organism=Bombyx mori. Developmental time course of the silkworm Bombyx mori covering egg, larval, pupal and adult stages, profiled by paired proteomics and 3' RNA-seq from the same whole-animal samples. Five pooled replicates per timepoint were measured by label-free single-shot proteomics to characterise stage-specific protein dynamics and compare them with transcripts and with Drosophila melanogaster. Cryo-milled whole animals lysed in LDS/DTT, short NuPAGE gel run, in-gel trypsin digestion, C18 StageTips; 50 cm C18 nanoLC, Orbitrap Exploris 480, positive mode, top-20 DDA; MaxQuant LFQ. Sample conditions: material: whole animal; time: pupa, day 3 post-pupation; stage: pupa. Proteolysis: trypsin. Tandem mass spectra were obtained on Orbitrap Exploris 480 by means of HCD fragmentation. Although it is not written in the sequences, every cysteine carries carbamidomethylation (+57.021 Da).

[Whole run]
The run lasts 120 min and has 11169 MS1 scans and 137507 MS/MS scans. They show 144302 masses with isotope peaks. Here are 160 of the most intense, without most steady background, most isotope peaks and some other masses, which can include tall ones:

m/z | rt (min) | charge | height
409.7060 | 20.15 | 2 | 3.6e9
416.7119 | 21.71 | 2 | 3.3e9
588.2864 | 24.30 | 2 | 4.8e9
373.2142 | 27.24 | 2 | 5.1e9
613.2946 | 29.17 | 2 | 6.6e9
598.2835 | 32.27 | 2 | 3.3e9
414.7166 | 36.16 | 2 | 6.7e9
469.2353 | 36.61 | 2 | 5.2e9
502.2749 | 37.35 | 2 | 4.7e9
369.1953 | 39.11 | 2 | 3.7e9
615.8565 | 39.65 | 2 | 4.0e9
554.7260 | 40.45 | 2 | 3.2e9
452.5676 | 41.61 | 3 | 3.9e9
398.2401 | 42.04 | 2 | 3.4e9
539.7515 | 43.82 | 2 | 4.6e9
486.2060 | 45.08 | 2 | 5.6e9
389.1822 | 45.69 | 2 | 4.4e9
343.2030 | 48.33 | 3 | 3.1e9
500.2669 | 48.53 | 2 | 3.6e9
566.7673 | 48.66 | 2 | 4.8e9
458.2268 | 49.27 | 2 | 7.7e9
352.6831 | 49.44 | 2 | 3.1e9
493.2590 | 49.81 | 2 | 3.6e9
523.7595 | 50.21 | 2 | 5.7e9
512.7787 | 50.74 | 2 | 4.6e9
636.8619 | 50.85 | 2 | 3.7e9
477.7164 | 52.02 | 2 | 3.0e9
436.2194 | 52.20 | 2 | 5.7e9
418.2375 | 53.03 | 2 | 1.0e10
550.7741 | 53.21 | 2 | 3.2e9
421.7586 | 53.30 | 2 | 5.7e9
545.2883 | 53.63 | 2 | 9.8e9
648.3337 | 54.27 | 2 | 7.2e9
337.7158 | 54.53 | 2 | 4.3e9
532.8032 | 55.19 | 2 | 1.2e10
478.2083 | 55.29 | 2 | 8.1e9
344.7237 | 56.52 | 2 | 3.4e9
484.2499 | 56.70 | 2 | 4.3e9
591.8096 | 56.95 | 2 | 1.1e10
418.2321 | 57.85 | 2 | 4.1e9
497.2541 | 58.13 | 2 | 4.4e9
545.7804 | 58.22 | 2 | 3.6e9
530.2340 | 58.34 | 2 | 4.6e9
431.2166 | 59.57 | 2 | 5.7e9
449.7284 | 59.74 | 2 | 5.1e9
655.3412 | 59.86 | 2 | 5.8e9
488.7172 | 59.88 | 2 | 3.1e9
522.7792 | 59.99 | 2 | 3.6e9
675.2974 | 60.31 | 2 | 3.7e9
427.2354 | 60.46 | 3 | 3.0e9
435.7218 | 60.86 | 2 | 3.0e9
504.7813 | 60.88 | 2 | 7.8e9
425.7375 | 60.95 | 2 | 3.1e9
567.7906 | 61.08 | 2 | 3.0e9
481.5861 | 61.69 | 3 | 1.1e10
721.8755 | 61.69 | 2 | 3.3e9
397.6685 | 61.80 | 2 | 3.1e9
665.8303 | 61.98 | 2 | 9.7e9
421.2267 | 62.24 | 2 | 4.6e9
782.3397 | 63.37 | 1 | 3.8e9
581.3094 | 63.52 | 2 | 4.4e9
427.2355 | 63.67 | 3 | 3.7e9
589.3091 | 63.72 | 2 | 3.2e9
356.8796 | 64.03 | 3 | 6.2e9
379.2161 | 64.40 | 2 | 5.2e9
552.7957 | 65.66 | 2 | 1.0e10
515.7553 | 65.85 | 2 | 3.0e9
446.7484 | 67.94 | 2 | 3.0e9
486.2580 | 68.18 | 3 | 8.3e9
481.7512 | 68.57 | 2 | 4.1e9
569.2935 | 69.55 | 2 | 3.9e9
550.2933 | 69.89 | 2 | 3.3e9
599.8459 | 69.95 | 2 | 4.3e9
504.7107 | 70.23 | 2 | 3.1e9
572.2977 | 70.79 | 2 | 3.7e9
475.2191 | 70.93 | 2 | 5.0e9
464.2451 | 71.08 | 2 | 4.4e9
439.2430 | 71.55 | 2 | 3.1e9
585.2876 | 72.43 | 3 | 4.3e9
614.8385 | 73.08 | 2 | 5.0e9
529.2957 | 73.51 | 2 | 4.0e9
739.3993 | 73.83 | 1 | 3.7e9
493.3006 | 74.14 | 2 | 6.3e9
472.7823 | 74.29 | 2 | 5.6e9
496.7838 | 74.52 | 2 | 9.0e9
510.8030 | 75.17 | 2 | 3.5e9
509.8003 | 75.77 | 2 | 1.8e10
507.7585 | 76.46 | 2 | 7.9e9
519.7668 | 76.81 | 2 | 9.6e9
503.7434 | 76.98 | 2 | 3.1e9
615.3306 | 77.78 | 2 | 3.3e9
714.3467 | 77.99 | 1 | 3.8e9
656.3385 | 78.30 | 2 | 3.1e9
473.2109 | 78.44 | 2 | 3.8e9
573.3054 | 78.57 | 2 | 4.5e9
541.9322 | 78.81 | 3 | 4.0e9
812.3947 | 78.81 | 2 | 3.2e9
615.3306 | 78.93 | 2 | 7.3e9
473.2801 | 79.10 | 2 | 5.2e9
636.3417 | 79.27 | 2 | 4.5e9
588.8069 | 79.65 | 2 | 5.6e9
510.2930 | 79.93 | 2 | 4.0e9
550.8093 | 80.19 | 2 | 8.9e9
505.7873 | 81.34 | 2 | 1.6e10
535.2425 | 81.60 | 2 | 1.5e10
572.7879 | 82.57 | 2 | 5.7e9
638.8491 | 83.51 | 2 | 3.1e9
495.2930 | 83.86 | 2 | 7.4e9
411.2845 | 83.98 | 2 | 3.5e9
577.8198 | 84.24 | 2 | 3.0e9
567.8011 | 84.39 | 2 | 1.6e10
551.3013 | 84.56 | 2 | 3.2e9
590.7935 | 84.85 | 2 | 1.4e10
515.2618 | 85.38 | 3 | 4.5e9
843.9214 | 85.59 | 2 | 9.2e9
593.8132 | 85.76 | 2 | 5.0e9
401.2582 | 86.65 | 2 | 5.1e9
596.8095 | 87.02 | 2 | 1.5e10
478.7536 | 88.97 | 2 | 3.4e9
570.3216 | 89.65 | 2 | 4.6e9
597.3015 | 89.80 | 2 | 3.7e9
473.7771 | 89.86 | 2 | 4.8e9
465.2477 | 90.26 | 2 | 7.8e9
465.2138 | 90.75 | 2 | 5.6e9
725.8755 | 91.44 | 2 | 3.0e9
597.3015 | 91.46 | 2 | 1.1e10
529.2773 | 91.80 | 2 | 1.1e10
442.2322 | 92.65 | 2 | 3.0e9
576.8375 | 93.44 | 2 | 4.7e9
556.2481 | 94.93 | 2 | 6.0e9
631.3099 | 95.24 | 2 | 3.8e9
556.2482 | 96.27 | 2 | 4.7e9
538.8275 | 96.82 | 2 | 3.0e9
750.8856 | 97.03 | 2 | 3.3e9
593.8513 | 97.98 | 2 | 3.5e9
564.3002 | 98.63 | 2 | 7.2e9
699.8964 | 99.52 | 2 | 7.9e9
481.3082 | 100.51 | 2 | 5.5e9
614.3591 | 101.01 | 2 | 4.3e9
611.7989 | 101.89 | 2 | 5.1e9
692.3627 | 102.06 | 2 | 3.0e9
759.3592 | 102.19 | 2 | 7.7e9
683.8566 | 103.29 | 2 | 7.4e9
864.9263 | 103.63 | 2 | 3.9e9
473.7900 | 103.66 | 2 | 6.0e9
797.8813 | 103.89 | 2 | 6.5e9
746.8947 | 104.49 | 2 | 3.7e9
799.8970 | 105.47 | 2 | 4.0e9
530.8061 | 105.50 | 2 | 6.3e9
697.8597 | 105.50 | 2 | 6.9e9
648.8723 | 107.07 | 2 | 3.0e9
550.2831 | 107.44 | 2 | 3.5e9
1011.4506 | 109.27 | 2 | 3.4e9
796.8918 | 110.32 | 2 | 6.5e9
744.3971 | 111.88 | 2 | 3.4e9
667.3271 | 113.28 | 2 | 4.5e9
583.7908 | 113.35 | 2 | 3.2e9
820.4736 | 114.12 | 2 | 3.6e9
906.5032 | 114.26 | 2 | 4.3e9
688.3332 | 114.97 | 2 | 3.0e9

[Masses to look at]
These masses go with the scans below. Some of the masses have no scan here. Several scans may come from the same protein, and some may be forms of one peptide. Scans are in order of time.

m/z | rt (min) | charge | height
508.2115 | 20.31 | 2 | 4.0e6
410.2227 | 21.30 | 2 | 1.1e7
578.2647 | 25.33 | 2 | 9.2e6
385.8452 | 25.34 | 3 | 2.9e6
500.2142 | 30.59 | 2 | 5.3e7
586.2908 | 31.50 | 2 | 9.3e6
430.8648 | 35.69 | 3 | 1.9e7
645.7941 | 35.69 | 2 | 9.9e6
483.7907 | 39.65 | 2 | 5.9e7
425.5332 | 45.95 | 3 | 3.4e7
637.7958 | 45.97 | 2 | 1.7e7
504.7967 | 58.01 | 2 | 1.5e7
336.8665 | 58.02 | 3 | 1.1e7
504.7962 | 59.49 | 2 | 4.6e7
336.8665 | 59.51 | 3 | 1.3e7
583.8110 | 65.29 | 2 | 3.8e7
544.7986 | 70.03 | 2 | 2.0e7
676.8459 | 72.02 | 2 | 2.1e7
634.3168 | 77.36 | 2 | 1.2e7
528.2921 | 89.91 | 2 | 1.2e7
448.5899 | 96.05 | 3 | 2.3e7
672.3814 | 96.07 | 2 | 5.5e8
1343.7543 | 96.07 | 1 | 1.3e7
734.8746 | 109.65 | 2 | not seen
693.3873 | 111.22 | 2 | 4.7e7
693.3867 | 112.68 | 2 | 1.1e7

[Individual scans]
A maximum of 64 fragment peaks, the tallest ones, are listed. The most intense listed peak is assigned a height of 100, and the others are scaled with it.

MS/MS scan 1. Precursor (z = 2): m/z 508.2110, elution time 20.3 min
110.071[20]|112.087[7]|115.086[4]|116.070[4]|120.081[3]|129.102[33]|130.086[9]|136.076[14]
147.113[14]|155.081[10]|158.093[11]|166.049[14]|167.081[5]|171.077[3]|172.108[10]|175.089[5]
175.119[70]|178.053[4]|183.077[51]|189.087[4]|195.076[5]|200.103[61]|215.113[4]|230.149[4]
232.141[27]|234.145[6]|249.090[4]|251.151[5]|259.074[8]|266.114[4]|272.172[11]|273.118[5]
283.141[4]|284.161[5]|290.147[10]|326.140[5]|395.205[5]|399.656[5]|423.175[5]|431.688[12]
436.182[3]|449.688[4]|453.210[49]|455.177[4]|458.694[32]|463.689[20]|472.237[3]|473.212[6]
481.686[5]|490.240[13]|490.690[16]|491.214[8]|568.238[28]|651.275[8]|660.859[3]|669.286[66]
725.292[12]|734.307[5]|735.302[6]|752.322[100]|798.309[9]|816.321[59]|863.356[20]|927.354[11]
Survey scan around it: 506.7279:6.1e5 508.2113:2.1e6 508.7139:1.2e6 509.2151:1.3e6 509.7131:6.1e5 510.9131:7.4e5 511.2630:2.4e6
Assignments: y1 +R = 175.119, y2 +D = 290.147, y3 +Y = 453.210, y4 +D = 568.238, y5 +T = 669.286, y6 +M(+15.99) = 816.321, b2 +AQ = 200.103, y1-17 = 158.093, y2-17 = 273.118, y3-17 = 436.182, y5-18 = 651.275, y5-18^2 = 326.140, y6-64 = 752.322, y6-18 = 798.309, y6-18^2 = 399.656, y7-17 = 927.354, y7-18^2 = 463.689, b2-17 = 183.077, b3-64 = 283.141, a2 = 172.108, internal M(+15.99)T = 249.090, imm R-17 = 112.087, imm Y = 136.076
Candidate sequences:
1. AQM(+15.99)TDYDR	0.99
Protein: Large ribosomal subunit protein eL14 (RpL14, Q5UAS4)

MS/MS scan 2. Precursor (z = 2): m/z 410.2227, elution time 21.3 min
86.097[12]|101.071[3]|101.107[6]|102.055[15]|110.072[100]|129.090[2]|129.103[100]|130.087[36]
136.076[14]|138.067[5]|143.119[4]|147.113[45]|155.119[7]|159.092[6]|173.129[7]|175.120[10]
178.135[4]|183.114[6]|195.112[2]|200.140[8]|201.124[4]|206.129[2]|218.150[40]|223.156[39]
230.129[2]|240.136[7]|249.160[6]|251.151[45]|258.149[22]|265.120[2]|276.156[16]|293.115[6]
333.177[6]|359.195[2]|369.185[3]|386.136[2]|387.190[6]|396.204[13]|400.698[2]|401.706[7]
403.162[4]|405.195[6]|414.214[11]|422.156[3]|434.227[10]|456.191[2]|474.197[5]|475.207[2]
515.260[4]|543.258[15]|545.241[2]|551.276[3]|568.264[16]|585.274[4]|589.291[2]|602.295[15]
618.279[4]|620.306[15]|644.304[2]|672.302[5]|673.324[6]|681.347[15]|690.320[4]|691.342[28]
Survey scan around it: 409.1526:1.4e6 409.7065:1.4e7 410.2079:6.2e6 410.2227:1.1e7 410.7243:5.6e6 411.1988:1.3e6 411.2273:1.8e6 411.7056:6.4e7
Assignments: y1 +K = 147.113, y2 +A = 218.150, y3 +D = 333.177, y4 +T = 434.227, y5 +W = 620.306, y6 +A = 691.342, b2 +KA = 200.140, b5 +WTD = 602.295, y1-18 = 129.103, y1-17 = 130.087, y2-17 = 201.124, b2-17 = 183.114, a1 = 101.107, p-17^2 = 401.706, internal WTD = 403.162, internal AWTD = 474.197, imm W = 159.092
Candidate sequences:
1. KAWTDAK	0.99
Protein: Large ribosomal subunit protein eL14 (RpL14, Q5UAS4)

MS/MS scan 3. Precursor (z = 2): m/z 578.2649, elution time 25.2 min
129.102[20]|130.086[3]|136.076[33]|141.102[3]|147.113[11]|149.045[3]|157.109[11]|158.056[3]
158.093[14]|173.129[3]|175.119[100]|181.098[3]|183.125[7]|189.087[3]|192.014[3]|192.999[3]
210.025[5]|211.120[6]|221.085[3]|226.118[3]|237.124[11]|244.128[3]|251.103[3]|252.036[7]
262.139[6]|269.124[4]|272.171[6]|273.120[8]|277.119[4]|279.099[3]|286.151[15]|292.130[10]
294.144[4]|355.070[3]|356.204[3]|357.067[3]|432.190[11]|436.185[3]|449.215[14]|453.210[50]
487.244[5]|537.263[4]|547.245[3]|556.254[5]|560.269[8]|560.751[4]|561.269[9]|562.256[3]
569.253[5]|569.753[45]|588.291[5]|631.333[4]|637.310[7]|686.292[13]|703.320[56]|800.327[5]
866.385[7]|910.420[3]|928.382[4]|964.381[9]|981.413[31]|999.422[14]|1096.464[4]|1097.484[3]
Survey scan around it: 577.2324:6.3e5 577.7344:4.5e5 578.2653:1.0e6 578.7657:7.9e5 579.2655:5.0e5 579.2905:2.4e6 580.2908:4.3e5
Assignments: y1 +R = 175.119, y3 +YD = 453.210, y6 +MTD = 800.327, y7 +Q = 928.382, y8 +A = 999.422, b3 +RAQ = 356.204, b4 +M = 487.244, b4^2 = 244.128, b5 +T = 588.291, b6 +D = 703.320, b7 +Y = 866.385, b8 +D = 981.413, y1-18 = 157.109, y1-17 = 158.093, y2-17 = 273.120, y3-17 = 436.185, b2-17 = 211.120, b6-17 = 686.292, b8-17 = 964.381, p-18^2 = 569.253, p-17^2 = 569.753, internal DY-28 = 251.103, internal DY = 279.099, internal AQMT = 432.190, imm Y = 136.076
Candidate sequences:
1. RAQMTDYDR	0.99
Protein: Large ribosomal subunit protein eL14 (RpL14, Q5UAS4)

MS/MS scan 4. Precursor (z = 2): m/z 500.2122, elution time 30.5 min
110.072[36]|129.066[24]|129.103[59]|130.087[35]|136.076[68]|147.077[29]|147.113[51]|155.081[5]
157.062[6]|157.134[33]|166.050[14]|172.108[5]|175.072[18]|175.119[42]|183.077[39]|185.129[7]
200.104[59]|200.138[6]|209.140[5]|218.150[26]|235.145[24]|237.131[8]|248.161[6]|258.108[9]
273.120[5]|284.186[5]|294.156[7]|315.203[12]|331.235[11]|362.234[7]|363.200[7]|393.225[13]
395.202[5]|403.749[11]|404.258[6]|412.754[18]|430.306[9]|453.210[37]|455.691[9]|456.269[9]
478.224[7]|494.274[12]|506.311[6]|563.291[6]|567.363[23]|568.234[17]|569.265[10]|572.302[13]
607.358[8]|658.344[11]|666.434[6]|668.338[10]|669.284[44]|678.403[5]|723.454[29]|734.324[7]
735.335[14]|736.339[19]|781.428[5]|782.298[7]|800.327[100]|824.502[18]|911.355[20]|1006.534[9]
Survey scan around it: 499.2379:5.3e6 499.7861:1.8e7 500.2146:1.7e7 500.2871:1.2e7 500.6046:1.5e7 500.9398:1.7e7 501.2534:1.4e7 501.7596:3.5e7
Compared with scan 1, the neutral mass is about 16.00 Da lighter. Shared peaks include that scan's b2, y1, y3, y4 and y5. Moved by the same mass: that scan's y6 to 800.327.
Assignments: y1 +R = 175.119, y3 +YD = 453.210, y4 +D = 568.234, y5 +T = 669.284, y6 +M = 800.327, b2 +AQ = 200.104, y2-17 = 273.120, y7-17 = 911.355, y7-18^2 = 455.691, b2-17 = 183.077, a2 = 172.108, imm Y = 136.076
Candidate sequences:
1. AQMTDYDR	0.99
Protein: Large ribosomal subunit protein eL14 (RpL14, Q5UAS4)
Further peaks fit a co-eluting peptide: SSTGVHVIAK (2+), giving y1 = 147.113, b2 = 175.072, y2 = 218.150, y3 = 331.235, y4 = 430.306, y5 = 567.363, b6 = 569.265, y6 = 666.434, b7 = 668.338, y7 = 723.454, y8 = 824.502

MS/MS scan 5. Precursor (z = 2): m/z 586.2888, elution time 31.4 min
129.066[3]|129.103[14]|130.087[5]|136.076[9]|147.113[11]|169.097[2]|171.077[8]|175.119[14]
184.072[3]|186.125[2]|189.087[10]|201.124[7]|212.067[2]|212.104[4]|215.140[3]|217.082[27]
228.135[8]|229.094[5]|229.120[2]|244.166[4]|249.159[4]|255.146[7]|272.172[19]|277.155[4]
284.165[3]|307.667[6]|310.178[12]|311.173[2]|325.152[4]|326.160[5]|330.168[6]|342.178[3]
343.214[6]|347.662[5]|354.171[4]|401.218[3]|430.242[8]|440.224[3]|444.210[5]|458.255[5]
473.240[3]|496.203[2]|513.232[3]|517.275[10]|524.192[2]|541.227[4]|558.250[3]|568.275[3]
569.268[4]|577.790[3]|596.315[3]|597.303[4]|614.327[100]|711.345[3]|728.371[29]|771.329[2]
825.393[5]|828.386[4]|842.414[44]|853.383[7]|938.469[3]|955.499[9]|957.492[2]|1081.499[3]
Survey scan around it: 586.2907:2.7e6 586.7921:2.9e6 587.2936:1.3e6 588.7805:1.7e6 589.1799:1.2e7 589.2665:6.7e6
Assignments: y1 +R = 175.119, y2 +P = 272.172, y3 +A = 343.214, y4 +S = 430.242, y5 +S = 517.275, y6 +P = 614.327, y6^2 = 307.667, y7 +N = 728.371, y8 +N = 842.414, y9 +I = 955.499, b2 +TD = 217.082, b3 +I = 330.168, b4 +N = 444.210, b5 +N = 558.250, y2-17 = 255.146, y6-18 = 596.315, y6-17 = 597.303, y7-17 = 711.345, y8-17 = 825.393, y9-17 = 938.469, b5-17 = 541.227, a2 = 189.087, internal AP = 169.097, internal DI-28 = 201.124, internal NP = 212.104, internal IN = 228.135, internal NN = 229.094, internal DI = 229.120, internal INN = 342.178
Candidate sequences:
1. TDINNPSSAPR	0.99
Protein: Uncharacterized protein (A0A8R2DLR1)

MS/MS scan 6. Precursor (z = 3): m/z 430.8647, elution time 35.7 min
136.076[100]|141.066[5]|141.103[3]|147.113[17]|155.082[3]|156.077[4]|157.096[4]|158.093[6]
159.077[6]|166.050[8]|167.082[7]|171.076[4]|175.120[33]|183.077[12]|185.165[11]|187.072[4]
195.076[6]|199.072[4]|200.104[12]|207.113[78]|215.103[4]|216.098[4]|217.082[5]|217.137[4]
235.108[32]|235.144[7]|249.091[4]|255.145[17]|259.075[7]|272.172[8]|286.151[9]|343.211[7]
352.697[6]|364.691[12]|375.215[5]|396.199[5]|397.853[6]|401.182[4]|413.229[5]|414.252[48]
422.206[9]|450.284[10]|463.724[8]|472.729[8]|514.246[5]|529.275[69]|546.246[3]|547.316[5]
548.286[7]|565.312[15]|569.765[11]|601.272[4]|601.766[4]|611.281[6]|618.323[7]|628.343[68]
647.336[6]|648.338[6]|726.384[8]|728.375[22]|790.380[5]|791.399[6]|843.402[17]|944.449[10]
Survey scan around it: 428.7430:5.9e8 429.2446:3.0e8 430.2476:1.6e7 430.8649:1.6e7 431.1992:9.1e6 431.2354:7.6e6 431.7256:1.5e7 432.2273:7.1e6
Compared with scan 1, the neutral mass is about 275.16 Da heavier. Recurring here: that scan's b2. Shifted by that mass: scan 1's y1 to 450.284 (y3 here), y2 to 565.312 (y4 here), y3 to 728.375 (y5 here), y4 to 843.402 (y6 here), y5 to 944.449 (y7 here).
Assignments: y1 +K = 147.113, y3 +RF = 450.284, y4 +D = 565.312, y5 +Y = 728.375, y5^2 = 364.691, y6 +D = 843.402, y6^2 = 422.206, y7 +T = 944.449, y7^2 = 472.729, y8^2 +M(+15.99) = 546.246, b2 +AQ = 200.104, y4-17 = 548.286, y7-18^2 = 463.724, y8-64^2 = 514.246, y9-18^2 = 601.272, y9-17^2 = 601.766, b2-17 = 183.077, imm Y = 136.076
Candidate sequences:
1. AQM(+15.99)TDYDRFK	0.99
Protein: Large ribosomal subunit protein eL14 (RpL14, Q5UAS4)

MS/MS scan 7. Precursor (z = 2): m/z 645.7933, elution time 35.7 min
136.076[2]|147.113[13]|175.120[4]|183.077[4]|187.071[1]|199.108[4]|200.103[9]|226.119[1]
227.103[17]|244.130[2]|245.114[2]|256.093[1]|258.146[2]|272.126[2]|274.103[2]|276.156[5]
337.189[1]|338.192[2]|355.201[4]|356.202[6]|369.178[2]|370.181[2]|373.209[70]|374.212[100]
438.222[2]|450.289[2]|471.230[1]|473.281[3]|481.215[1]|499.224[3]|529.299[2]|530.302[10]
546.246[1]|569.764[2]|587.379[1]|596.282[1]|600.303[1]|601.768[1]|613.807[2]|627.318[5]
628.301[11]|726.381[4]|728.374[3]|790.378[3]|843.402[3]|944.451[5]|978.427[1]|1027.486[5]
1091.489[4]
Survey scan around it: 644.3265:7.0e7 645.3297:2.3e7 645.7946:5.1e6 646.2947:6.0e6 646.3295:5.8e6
Same neutral mass as scan 6, in a different charge state and at about the same time. Shared peaks include scan 6's b2, y1, y5, y6, y7 and y8^2.
Assignments: y1 +K = 147.113, y5 = 728.374, y6 +D = 843.402, y7 +T = 944.451, y8 +M(+15.99) = 1091.489, y8^2 = 546.246, b2 +AQ = 200.103, y8-64 = 1027.486, y9-17^2 = 601.768, b2-17 = 183.077, imm Y = 136.076
Candidate sequences:
1. AQM(+15.99)TDYDRFK	0.90
Protein: Large ribosomal subunit protein eL14 (RpL14, Q5UAS4)

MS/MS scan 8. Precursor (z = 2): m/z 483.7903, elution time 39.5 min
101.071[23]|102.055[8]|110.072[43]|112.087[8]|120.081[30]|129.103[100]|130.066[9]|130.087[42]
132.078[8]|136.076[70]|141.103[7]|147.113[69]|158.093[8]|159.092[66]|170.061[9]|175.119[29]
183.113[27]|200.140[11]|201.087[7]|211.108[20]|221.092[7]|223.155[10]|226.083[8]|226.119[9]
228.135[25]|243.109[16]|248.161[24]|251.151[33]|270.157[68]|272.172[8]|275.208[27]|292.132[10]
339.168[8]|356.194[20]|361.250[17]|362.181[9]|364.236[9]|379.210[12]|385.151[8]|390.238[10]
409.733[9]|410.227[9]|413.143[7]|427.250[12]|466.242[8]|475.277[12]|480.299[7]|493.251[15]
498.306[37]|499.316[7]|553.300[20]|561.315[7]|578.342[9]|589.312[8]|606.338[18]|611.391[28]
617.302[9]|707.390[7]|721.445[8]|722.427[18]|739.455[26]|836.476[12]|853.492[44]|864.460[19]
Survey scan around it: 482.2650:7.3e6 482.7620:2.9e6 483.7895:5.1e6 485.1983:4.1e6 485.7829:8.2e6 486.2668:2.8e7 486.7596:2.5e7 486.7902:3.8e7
Assignments: y1 +K = 147.113, y2 +T = 248.161, y3 +L = 361.250, y4 +H = 498.306, y5 +L = 611.391, y6 +Q = 739.455, y7 +N = 853.492, y7^2 = 427.250, b2 +LN = 228.135, b3 +Q = 356.194, b5 +LH = 606.338, y1-18 = 129.103, y1-17 = 130.087, y4-18 = 480.299, y6-18 = 721.445, y6-17 = 722.427, b2-17 = 211.108, b3-17 = 339.168, b5-17 = 589.312, a2 = 200.140, a5 = 578.342, p-17^2 = 475.277, internal LHL = 364.236, internal QLH = 379.210, internal NQLH = 493.251, imm Q = 101.071, imm H = 110.072
Candidate sequences:
1. LNQLHLTK	0.99
Protein: Large ribosomal subunit protein eL14 (RpL14, Q5UAS4)

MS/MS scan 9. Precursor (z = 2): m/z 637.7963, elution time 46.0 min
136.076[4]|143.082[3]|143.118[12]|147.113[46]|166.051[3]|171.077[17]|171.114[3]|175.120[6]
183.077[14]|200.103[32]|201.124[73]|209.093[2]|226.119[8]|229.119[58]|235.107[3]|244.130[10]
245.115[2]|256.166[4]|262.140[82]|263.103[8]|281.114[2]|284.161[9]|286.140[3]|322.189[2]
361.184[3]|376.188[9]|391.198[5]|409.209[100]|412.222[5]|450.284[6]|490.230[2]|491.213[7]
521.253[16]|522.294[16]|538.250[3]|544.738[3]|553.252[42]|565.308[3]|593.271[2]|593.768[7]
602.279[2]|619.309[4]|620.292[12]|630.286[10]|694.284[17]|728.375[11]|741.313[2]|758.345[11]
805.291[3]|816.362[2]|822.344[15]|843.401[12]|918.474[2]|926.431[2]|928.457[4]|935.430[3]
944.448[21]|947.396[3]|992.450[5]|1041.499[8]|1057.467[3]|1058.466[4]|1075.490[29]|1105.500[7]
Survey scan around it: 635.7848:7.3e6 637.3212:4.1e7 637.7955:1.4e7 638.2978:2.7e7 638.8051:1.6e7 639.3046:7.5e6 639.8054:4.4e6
Relative to scan 7, this peptide measures about 15.99 Da lighter. The peaks in common include scan 7's b2, y1, y5, y6 and y7. Shifted by that mass, divided by the ion's charge: scan 7's y8 to 1075.490, y8^2 to 538.250.
Assignments: y1 +K = 147.113, y3 +RF = 450.284, y4 +D = 565.308, y5 +Y = 728.375, y6 +D = 843.401, y7 +T = 944.448, y8 +M = 1075.490, y8^2 = 538.250, y9^2 +Q = 602.279, b2 +AQ = 200.103, b8^2 = 491.213, y7-18 = 926.431, y8-17 = 1058.466, y9-18^2 = 593.271, y9-17^2 = 593.768, b2-17 = 183.077, imm Y = 136.076
Candidate sequences:
1. AQMTDYDRFK	0.99
Protein: Large ribosomal subunit protein eL14 (RpL14, Q5UAS4)

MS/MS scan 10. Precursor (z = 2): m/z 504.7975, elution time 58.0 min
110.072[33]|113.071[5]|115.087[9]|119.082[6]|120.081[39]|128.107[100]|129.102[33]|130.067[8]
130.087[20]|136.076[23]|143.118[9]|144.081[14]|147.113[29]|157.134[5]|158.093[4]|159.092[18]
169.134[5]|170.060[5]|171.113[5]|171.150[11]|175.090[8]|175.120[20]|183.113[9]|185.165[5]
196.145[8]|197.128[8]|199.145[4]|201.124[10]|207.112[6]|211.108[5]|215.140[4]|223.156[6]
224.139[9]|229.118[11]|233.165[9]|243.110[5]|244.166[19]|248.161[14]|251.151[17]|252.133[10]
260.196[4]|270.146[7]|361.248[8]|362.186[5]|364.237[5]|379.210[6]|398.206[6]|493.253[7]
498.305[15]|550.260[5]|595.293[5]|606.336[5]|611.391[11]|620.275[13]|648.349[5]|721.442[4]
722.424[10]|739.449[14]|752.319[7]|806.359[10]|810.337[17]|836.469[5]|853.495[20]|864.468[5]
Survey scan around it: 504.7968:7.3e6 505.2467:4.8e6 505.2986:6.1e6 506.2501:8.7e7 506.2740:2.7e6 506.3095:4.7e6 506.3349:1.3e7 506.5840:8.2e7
Against scan 8, this peptide measures about 42.01 Da heavier. Shared peaks include scan 8's y1, y2, y3, y4, y5, y6 and y7. Moved by the same mass: scan 8's b2 to 270.146, b3 to 398.206, b5 to 648.349.
Assignments: y1 +K = 147.113, y2 +T = 248.161, y3 +L = 361.248, y4 +H = 498.305, y5 +L = 611.391, y6 +Q = 739.449, y7 +N = 853.495, b2 +(+42.01)-LN = 270.146, b3 +Q = 398.206, b5 +LH = 648.349, y1-18 = 129.102, y1-17 = 130.087, y6-18 = 721.442, y6-17 = 722.424, y7-17 = 836.469, b2-18 = 252.133, a1 = 128.107, internal LT-18 = 197.128, internal LT = 215.140, internal LH-28 = 223.156, internal NQ = 243.110, internal LH = 251.151, internal LHL = 364.237, internal QLH = 379.210, internal NQLH = 493.253, imm H = 110.072
Candidate sequences:
1. (+42.01)-LNQLHLTK	0.85
2. other	0.15
Protein: Large ribosomal subunit protein eL14 (RpL14, Q5UAS4)

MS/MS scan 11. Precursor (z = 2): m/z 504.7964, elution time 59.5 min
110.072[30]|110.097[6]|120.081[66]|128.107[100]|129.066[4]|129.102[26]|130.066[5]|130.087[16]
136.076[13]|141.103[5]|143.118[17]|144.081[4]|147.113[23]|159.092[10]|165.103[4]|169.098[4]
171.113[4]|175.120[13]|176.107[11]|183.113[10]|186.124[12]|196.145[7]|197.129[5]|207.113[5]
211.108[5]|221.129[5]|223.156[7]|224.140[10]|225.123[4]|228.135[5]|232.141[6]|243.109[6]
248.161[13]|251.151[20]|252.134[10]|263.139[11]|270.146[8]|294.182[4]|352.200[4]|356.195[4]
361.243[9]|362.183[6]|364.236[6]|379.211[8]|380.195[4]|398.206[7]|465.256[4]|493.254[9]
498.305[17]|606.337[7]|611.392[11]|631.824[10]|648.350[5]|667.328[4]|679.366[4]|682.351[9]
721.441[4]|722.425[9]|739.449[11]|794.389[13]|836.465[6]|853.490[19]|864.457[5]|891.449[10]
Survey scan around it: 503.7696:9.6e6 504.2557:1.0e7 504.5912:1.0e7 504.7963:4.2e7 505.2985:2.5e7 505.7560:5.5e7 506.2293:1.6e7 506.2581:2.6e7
The same precursor as scan 10. Recurring here: that scan's b5, y1, y2, y3, y4, y5, y6 and y7.
Assignments: y1 +K = 147.113, y2 +T = 248.161, y3 +L = 361.243, y4 +H = 498.305, y5 +L = 611.392, y6 +Q = 739.449, y7 +N = 853.490, b2 +(+42.01)-LN = 270.146, b3 +Q = 398.206, b5 +LH = 648.350, y1-18 = 129.102, y1-17 = 130.087, y6-18 = 721.441, y6-17 = 722.425, y7-17 = 836.465, b2-18 = 252.134, b3-18 = 380.195, a1 = 128.107, internal LH-28 = 223.156, internal NQ = 243.109, internal LH = 251.151, internal HLT = 352.200, internal NQL = 356.195, internal LHL = 364.236, internal QLH = 379.211, internal NQLH = 493.254, imm H = 110.072
Candidate sequences:
1. (+42.01)-LNQLHLTK	0.85
2. other	0.15
Protein: Large ribosomal subunit protein eL14 (RpL14, Q5UAS4)

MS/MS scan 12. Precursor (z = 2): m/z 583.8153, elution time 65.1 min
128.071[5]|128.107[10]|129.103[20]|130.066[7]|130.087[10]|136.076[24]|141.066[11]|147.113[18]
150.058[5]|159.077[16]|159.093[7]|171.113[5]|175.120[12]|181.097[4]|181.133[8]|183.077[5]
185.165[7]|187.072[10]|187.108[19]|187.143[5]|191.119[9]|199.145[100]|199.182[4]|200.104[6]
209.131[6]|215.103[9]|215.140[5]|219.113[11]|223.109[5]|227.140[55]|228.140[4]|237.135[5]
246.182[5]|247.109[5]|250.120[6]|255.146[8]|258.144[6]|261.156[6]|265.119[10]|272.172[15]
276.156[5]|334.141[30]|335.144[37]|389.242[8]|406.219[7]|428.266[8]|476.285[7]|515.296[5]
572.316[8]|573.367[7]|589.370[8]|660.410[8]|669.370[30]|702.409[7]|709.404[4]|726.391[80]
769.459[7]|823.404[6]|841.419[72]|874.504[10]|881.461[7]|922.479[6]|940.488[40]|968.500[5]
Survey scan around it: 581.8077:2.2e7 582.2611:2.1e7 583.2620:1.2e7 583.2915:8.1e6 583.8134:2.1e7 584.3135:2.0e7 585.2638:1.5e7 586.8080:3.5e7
Assignments: y1 +R = 175.120, y2 +P = 272.172, y4 +GV = 428.266, y5 +S = 515.296, y6 +G = 572.316, y7 +P = 669.370, y8 +G = 726.391, y9 +D = 841.419, y10 +V = 940.488, b2 +(+42.01)-AL = 227.140, y2-17 = 255.146, y9-18 = 823.404, y10-18 = 922.479, b2-18 = 209.131, a2 = 199.145, internal VD-28 = 187.108, internal VD = 215.103
Candidate sequences:
1. (+42.01)-ALVDGPGSGVPR	0.75
2. other	0.25
Protein: Large ribosomal subunit protein eL14 (RpL14, Q5UAS4), if the peptide is right

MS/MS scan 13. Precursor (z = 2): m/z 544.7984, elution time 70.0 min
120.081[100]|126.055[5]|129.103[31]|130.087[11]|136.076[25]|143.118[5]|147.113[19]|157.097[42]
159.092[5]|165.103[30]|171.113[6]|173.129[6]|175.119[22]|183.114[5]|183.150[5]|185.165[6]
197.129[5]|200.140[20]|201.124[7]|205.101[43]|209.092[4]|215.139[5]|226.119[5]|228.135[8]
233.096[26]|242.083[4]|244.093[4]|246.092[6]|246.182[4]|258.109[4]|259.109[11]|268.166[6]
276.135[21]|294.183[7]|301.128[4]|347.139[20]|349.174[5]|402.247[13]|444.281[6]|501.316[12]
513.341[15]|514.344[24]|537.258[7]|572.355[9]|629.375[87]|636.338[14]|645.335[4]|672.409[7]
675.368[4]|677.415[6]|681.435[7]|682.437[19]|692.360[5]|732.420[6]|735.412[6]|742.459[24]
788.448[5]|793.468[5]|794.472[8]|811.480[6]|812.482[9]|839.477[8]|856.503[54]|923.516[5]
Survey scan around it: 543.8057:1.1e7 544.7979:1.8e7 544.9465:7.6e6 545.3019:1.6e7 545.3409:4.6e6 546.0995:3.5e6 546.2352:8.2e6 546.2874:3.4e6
Assignments: y1 +R = 175.119, y4 +GGL = 402.247, y5 +V = 501.316, y6 +A = 572.355, y7 +G = 629.375, y8 +I = 742.459, y9 +N = 856.503, b2 +TM = 233.096, b3 +N = 347.139, y9-17 = 839.477, a2 = 205.101, internal GAV = 228.135
Candidate sequences:
1. TMNIGAVGGLR	0.99
Protein: N(4)-(beta-N-acetylglucosaminyl)-L-asparaginase (751092, Q0PVE2)

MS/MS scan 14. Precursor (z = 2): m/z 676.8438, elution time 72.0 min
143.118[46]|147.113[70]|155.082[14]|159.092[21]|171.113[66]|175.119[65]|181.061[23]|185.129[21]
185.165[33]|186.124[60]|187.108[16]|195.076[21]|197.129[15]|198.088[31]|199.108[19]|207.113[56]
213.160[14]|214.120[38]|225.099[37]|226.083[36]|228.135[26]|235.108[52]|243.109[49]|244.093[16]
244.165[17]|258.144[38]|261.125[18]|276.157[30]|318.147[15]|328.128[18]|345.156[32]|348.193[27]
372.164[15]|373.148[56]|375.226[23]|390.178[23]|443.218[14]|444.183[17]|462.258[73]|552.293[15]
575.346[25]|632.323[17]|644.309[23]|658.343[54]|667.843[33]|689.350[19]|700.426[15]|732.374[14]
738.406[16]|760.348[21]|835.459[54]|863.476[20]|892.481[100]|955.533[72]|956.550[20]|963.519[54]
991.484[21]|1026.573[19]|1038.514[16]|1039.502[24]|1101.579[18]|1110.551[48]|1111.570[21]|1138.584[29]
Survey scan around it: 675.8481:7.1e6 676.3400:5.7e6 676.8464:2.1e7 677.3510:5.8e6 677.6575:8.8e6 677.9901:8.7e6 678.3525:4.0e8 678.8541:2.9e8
Assignments: y1 +K = 147.113, y2 +E = 276.157, y3 +V = 375.226, y4 +S = 462.258, y5 +I = 575.346, y6 +Y = 738.406, y7 +P = 835.459, y8 +G = 892.481, y9 +A = 963.519, b2 +QN = 243.109, b3 +F = 390.178, y2-18 = 258.144, b2-18 = 225.099, b2-17 = 226.083, b3-18 = 372.164, b3-17 = 373.148, b7-18 = 760.348, p-18^2 = 667.843, internal GPY = 318.147, internal PYISVE = 689.350
Candidate sequences:
1. QNFAGPYISVEK	0.99
Protein: Uncharacterized protein (A0A8R2DLR1)

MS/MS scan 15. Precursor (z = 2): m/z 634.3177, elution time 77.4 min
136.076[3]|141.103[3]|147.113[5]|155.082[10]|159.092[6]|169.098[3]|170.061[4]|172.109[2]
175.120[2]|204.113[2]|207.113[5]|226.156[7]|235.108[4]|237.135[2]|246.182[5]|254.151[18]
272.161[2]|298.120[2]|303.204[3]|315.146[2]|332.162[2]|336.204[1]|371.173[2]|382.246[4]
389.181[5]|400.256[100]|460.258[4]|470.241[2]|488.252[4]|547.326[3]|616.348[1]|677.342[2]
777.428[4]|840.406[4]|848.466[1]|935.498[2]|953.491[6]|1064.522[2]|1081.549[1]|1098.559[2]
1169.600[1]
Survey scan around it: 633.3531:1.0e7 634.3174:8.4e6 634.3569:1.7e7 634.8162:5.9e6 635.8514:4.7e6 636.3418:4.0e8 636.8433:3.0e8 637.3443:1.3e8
Assignments: y1 +R = 175.120, y6 = 677.342, y7 +Y = 840.406, y8 +L = 953.491, y9 +Q = 1081.549, b2 +WQ = 315.146, y9-17 = 1064.522, b2-17 = 298.120, imm Y = 136.076, imm W = 159.092
Candidate sequences:
1. WQLYTAQAMR	0.90
Protein: Uncharacterized protein (A0A8R2DLR1)

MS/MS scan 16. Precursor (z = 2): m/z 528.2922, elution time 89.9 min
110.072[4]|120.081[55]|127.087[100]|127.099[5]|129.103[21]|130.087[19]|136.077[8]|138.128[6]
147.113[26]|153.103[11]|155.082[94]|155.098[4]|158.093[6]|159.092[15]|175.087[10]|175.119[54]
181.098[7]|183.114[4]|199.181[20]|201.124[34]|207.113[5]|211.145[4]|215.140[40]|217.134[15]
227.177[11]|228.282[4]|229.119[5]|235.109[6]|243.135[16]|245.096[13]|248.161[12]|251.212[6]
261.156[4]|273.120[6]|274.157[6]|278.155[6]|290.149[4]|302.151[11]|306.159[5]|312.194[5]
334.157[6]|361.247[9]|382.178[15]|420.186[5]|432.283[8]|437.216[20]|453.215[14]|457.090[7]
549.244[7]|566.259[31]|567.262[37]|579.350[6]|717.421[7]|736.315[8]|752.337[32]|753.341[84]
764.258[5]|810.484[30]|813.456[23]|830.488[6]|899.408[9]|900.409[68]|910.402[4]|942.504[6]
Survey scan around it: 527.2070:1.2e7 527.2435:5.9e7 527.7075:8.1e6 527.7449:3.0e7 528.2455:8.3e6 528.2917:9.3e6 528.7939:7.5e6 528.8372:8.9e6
Assignments: y1 +K = 147.113, y2 +T = 248.161, y3 +I = 361.247, y4 +A = 432.283, y5 +F = 579.350, y7 +SF = 813.456, y8 +E = 942.504, b2 +LE = 243.135, y1-18 = 129.103, y1-17 = 130.087, a2 = 215.140, imm F = 120.081
Candidate sequences:
1. LESFFAITK	0.99
Protein: Uncharacterized protein (A0A8R2DLR1)

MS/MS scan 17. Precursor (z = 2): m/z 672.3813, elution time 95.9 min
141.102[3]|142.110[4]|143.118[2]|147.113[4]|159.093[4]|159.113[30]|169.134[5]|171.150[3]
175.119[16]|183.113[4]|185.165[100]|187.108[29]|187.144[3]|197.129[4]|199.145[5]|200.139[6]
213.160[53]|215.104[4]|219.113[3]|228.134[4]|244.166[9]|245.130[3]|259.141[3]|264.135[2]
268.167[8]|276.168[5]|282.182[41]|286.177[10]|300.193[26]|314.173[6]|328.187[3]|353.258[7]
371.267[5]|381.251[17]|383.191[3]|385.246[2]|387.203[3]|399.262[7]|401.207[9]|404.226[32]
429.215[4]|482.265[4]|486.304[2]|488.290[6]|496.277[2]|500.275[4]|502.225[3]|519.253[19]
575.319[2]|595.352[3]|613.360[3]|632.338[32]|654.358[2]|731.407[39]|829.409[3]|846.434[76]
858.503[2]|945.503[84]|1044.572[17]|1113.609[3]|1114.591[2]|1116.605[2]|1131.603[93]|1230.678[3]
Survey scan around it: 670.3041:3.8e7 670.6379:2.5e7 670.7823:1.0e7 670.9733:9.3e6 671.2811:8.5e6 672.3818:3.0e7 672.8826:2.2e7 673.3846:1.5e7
Assignments: y1 +R = 175.119, y2 +T = 276.168, y3 +Q = 404.226, y4 +D = 519.253, y5 +I = 632.338, y6 +V = 731.407, y7 +D = 846.434, y8 +V = 945.503, y9 +V = 1044.572, y10 +S = 1131.603, y11 +V = 1230.678, b2 +LV = 213.160, b3 +S = 300.193, b4 +V = 399.262, b6 +VD = 613.360, y2-17 = 259.141, y3-17 = 387.203, y4-17 = 502.225, y7-17 = 829.409, b3-18 = 282.182, b4-18 = 381.251, b6-18 = 595.352, a2 = 185.165, a4 = 371.267, internal VS-28 = 159.113, internal VV-28 = 171.150, internal VS = 187.108, internal VV = 199.145, internal VD = 215.104, internal VSV-18 = 268.167, internal VSV = 286.177, internal VVD = 314.173, internal DVI = 328.187, internal VSVV = 385.246, internal SVVD = 401.207
Candidate sequences:
1. LVSVVDVIDQTR	0.99
Protein: Large ribosomal subunit protein eL14 (RpL14, Q5UAS4)

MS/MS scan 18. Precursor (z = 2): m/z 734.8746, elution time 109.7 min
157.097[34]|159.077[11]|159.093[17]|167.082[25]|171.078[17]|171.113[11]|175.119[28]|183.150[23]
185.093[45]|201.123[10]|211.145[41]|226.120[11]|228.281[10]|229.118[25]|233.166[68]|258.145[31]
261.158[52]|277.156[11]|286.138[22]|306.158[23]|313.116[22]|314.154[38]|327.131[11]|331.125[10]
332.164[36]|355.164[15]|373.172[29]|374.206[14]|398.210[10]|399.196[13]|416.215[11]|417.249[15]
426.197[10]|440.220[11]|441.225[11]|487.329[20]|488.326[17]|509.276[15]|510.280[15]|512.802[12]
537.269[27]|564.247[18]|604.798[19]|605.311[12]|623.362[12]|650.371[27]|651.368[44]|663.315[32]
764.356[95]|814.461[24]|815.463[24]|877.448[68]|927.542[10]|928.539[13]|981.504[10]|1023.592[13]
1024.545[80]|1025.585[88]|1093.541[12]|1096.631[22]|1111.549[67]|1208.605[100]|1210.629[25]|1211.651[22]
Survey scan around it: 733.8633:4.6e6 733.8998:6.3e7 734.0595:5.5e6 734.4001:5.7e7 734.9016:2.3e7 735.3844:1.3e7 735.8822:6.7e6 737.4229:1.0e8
Assignments: y1 +R = 175.119, y2 +M = 306.158, y4 +EE = 564.247, y5 +V = 663.315, y6 +T = 764.356, y7 +L = 877.448, y9 +SF = 1111.549, y10 +P = 1208.605, y10^2 = 604.798, b2 +FL = 261.158, y9-18 = 1093.541, a2 = 233.166, internal PSF = 332.164
Candidate sequences:
1. FLPSFLTVEEMR	0.90
Protein: N(4)-(beta-N-acetylglucosaminyl)-L-asparaginase (751092, Q0PVE2)

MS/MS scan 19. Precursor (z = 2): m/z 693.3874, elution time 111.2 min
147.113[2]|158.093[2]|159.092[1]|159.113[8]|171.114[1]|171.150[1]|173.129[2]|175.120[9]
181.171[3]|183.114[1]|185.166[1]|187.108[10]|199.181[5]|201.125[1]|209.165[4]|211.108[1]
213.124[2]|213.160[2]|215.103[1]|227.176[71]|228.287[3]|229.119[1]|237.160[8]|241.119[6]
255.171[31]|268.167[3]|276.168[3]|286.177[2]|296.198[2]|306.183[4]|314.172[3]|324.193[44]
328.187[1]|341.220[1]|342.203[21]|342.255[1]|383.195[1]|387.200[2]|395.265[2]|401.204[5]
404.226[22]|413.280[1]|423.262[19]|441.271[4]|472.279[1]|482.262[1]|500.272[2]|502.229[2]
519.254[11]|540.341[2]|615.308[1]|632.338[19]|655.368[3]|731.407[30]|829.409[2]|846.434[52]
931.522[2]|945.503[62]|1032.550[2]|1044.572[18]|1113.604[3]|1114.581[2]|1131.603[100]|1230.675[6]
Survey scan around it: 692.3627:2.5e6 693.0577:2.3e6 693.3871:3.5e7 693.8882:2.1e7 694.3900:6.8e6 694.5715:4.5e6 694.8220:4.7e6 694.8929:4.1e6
Relative to scan 17, this peptide measures about 42.01 Da heavier. Shared peaks include that scan's y4, y5, y6, y7, y8, y9, y10 and y11. Shifted by that mass: that scan's b2 to 255.171, b3 to 342.203, b4 to 441.271, b6 to 655.368.
Assignments: y1 +R = 175.120, y2 +T = 276.168, y3 +Q = 404.226, y4 +D = 519.254, y5 +I = 632.338, y6 +V = 731.407, y7 +D = 846.434, y8 +V = 945.503, y9 +V = 1044.572, y10 +S = 1131.603, y11 +V = 1230.675, b2 +(+42.01)-LV = 255.171, b3 +S = 342.203, b4 +V = 441.271, b5 +V = 540.341, b6 +D = 655.368, y1-17 = 158.093, y3-17 = 387.200, y4-17 = 502.229, y5-17 = 615.308, y7-17 = 829.409, y10-17 = 1114.581, b2-18 = 237.160, b3-18 = 324.193, b4-18 = 423.262, a2 = 227.176, a4 = 413.280, internal VS-28 = 159.113, internal VI-28 = 185.166, internal VS = 187.108, internal ID-28 = 201.125, internal VI = 213.160, internal VD = 215.103, internal ID = 229.119, internal VSV-18 = 268.167, internal VSV = 286.177, internal VVD = 314.172, internal DVI = 328.187, internal SVVD = 401.204
Candidate sequences:
1. (+42.01)-LVSVVDVIDQTR	0.80
2. other	0.20
Protein: Large ribosomal subunit protein eL14 (RpL14, Q5UAS4), if the peptide is right

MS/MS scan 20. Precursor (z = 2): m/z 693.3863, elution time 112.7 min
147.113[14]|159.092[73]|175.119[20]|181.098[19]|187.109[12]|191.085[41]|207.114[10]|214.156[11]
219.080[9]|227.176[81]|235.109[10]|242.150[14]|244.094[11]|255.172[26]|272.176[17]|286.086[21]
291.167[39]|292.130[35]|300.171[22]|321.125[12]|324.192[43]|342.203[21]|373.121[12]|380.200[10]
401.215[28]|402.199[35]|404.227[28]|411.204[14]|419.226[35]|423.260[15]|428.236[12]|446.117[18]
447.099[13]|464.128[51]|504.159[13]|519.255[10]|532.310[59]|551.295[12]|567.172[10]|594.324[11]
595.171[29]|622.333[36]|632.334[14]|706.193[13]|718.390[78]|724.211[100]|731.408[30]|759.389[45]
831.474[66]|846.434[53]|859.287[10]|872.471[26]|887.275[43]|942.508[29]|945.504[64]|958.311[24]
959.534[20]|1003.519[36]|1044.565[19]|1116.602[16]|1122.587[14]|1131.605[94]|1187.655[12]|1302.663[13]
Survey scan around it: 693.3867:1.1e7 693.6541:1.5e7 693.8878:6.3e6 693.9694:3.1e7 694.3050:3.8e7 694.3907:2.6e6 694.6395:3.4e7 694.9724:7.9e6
Relative to scan 17, the neutral mass is about 42.01 Da heavier. Shared peaks include that scan's y3, y4, y5, y6, y7, y8, y9 and y10. Moved by the same mass: scan 17's b2 to 255.172, b3 to 342.203.
Assignments: y1 +R = 175.119, y3 +QT = 404.227, y4 +D = 519.255, y5 +I = 632.334, y6 +V = 731.408, y7 +D = 846.434, y8 +V = 945.504, y9 +V = 1044.565, y10 +S = 1131.605, b2 +(+42.01)-LV = 255.172, b3 +S = 342.203, b3-18 = 324.192, b4-18 = 423.260, a2 = 227.176
Candidate sequences:
1. (+42.01)-LVSVVDVIDQTR	0.80
2. other	0.20
Protein: Large ribosomal subunit protein eL14 (RpL14, Q5UAS4), if the peptide is right

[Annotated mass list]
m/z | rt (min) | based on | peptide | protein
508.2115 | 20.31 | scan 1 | AQM(+15.99)TDYDR | RpL14
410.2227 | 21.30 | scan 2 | KAWTDAK | RpL14
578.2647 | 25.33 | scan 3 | RAQMTDYDR | RpL14
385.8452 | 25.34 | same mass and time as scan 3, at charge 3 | RAQMTDYDR | RpL14
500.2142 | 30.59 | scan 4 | AQMTDYDR | RpL14
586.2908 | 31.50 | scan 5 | TDINNPSSAPR | Uncharacterized protein (A0A8R2DLR1)
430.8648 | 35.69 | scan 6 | AQM(+15.99)TDYDRFK | RpL14
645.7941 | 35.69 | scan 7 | AQM(+15.99)TDYDRFK | RpL14
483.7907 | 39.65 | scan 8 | LNQLHLTK | RpL14
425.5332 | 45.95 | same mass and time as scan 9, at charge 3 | AQMTDYDRFK | RpL14
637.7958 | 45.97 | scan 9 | AQMTDYDRFK | RpL14
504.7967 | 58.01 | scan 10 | (+42.01)-LNQLHLTK | RpL14
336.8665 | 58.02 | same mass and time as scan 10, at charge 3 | (+42.01)-LNQLHLTK | RpL14
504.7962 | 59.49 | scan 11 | (+42.01)-LNQLHLTK | RpL14
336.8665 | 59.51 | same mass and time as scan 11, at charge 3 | (+42.01)-LNQLHLTK | RpL14
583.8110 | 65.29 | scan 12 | (+42.01)-ALVDGPGSGVPR (uncertain) | RpL14, if the peptide is right
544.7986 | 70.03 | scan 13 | TMNIGAVGGLR | N(4)-(beta-N-acetylglucosaminyl)-L-asparaginase (Q0PVE2)
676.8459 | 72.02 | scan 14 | QNFAGPYISVEK | Uncharacterized protein (A0A8R2DLR1)
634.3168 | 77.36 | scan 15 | WQLYTAQAMR | Uncharacterized protein (A0A8R2DLR1)
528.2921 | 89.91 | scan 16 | LESFFAITK | Uncharacterized protein (A0A8R2DLR1)
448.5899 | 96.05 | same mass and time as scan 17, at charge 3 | LVSVVDVIDQTR | RpL14
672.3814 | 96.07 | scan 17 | LVSVVDVIDQTR | RpL14
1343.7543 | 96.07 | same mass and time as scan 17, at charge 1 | LVSVVDVIDQTR | RpL14
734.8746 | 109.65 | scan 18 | FLPSFLTVEEMR | N(4)-(beta-N-acetylglucosaminyl)-L-asparaginase (Q0PVE2)
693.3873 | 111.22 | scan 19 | (+42.01)-LVSVVDVIDQTR (uncertain) | RpL14, if the peptide is right
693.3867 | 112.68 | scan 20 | (+42.01)-LVSVVDVIDQTR (uncertain) | RpL14, if the peptide is right

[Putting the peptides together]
- Scans 1, 2, 3, 4, 6, 7, 8, 9, 10, 11 and 17: 6 peptides of Large ribosomal subunit protein eL14 (RpL14, Q5UAS4). These scans cover residues 24-35, 52-59, 75-81 and 101-111 of its 165 residues. Scans 12, 19 and 20 may belong here too.
- Scans 5, 14, 15 and 16: 4 peptides of Uncharacterized protein (A0A8R2DLR1). These scans cover residues 58-66, 90-100, 192-203 and 323-332 of its 637 residues.
- Scans 13 and 18: 2 peptides of N(4)-(beta-N-acetylglucosaminyl)-L-asparaginase (751092, Q0PVE2). These scans cover residues 103-113 and 274-285 of its 351 residues.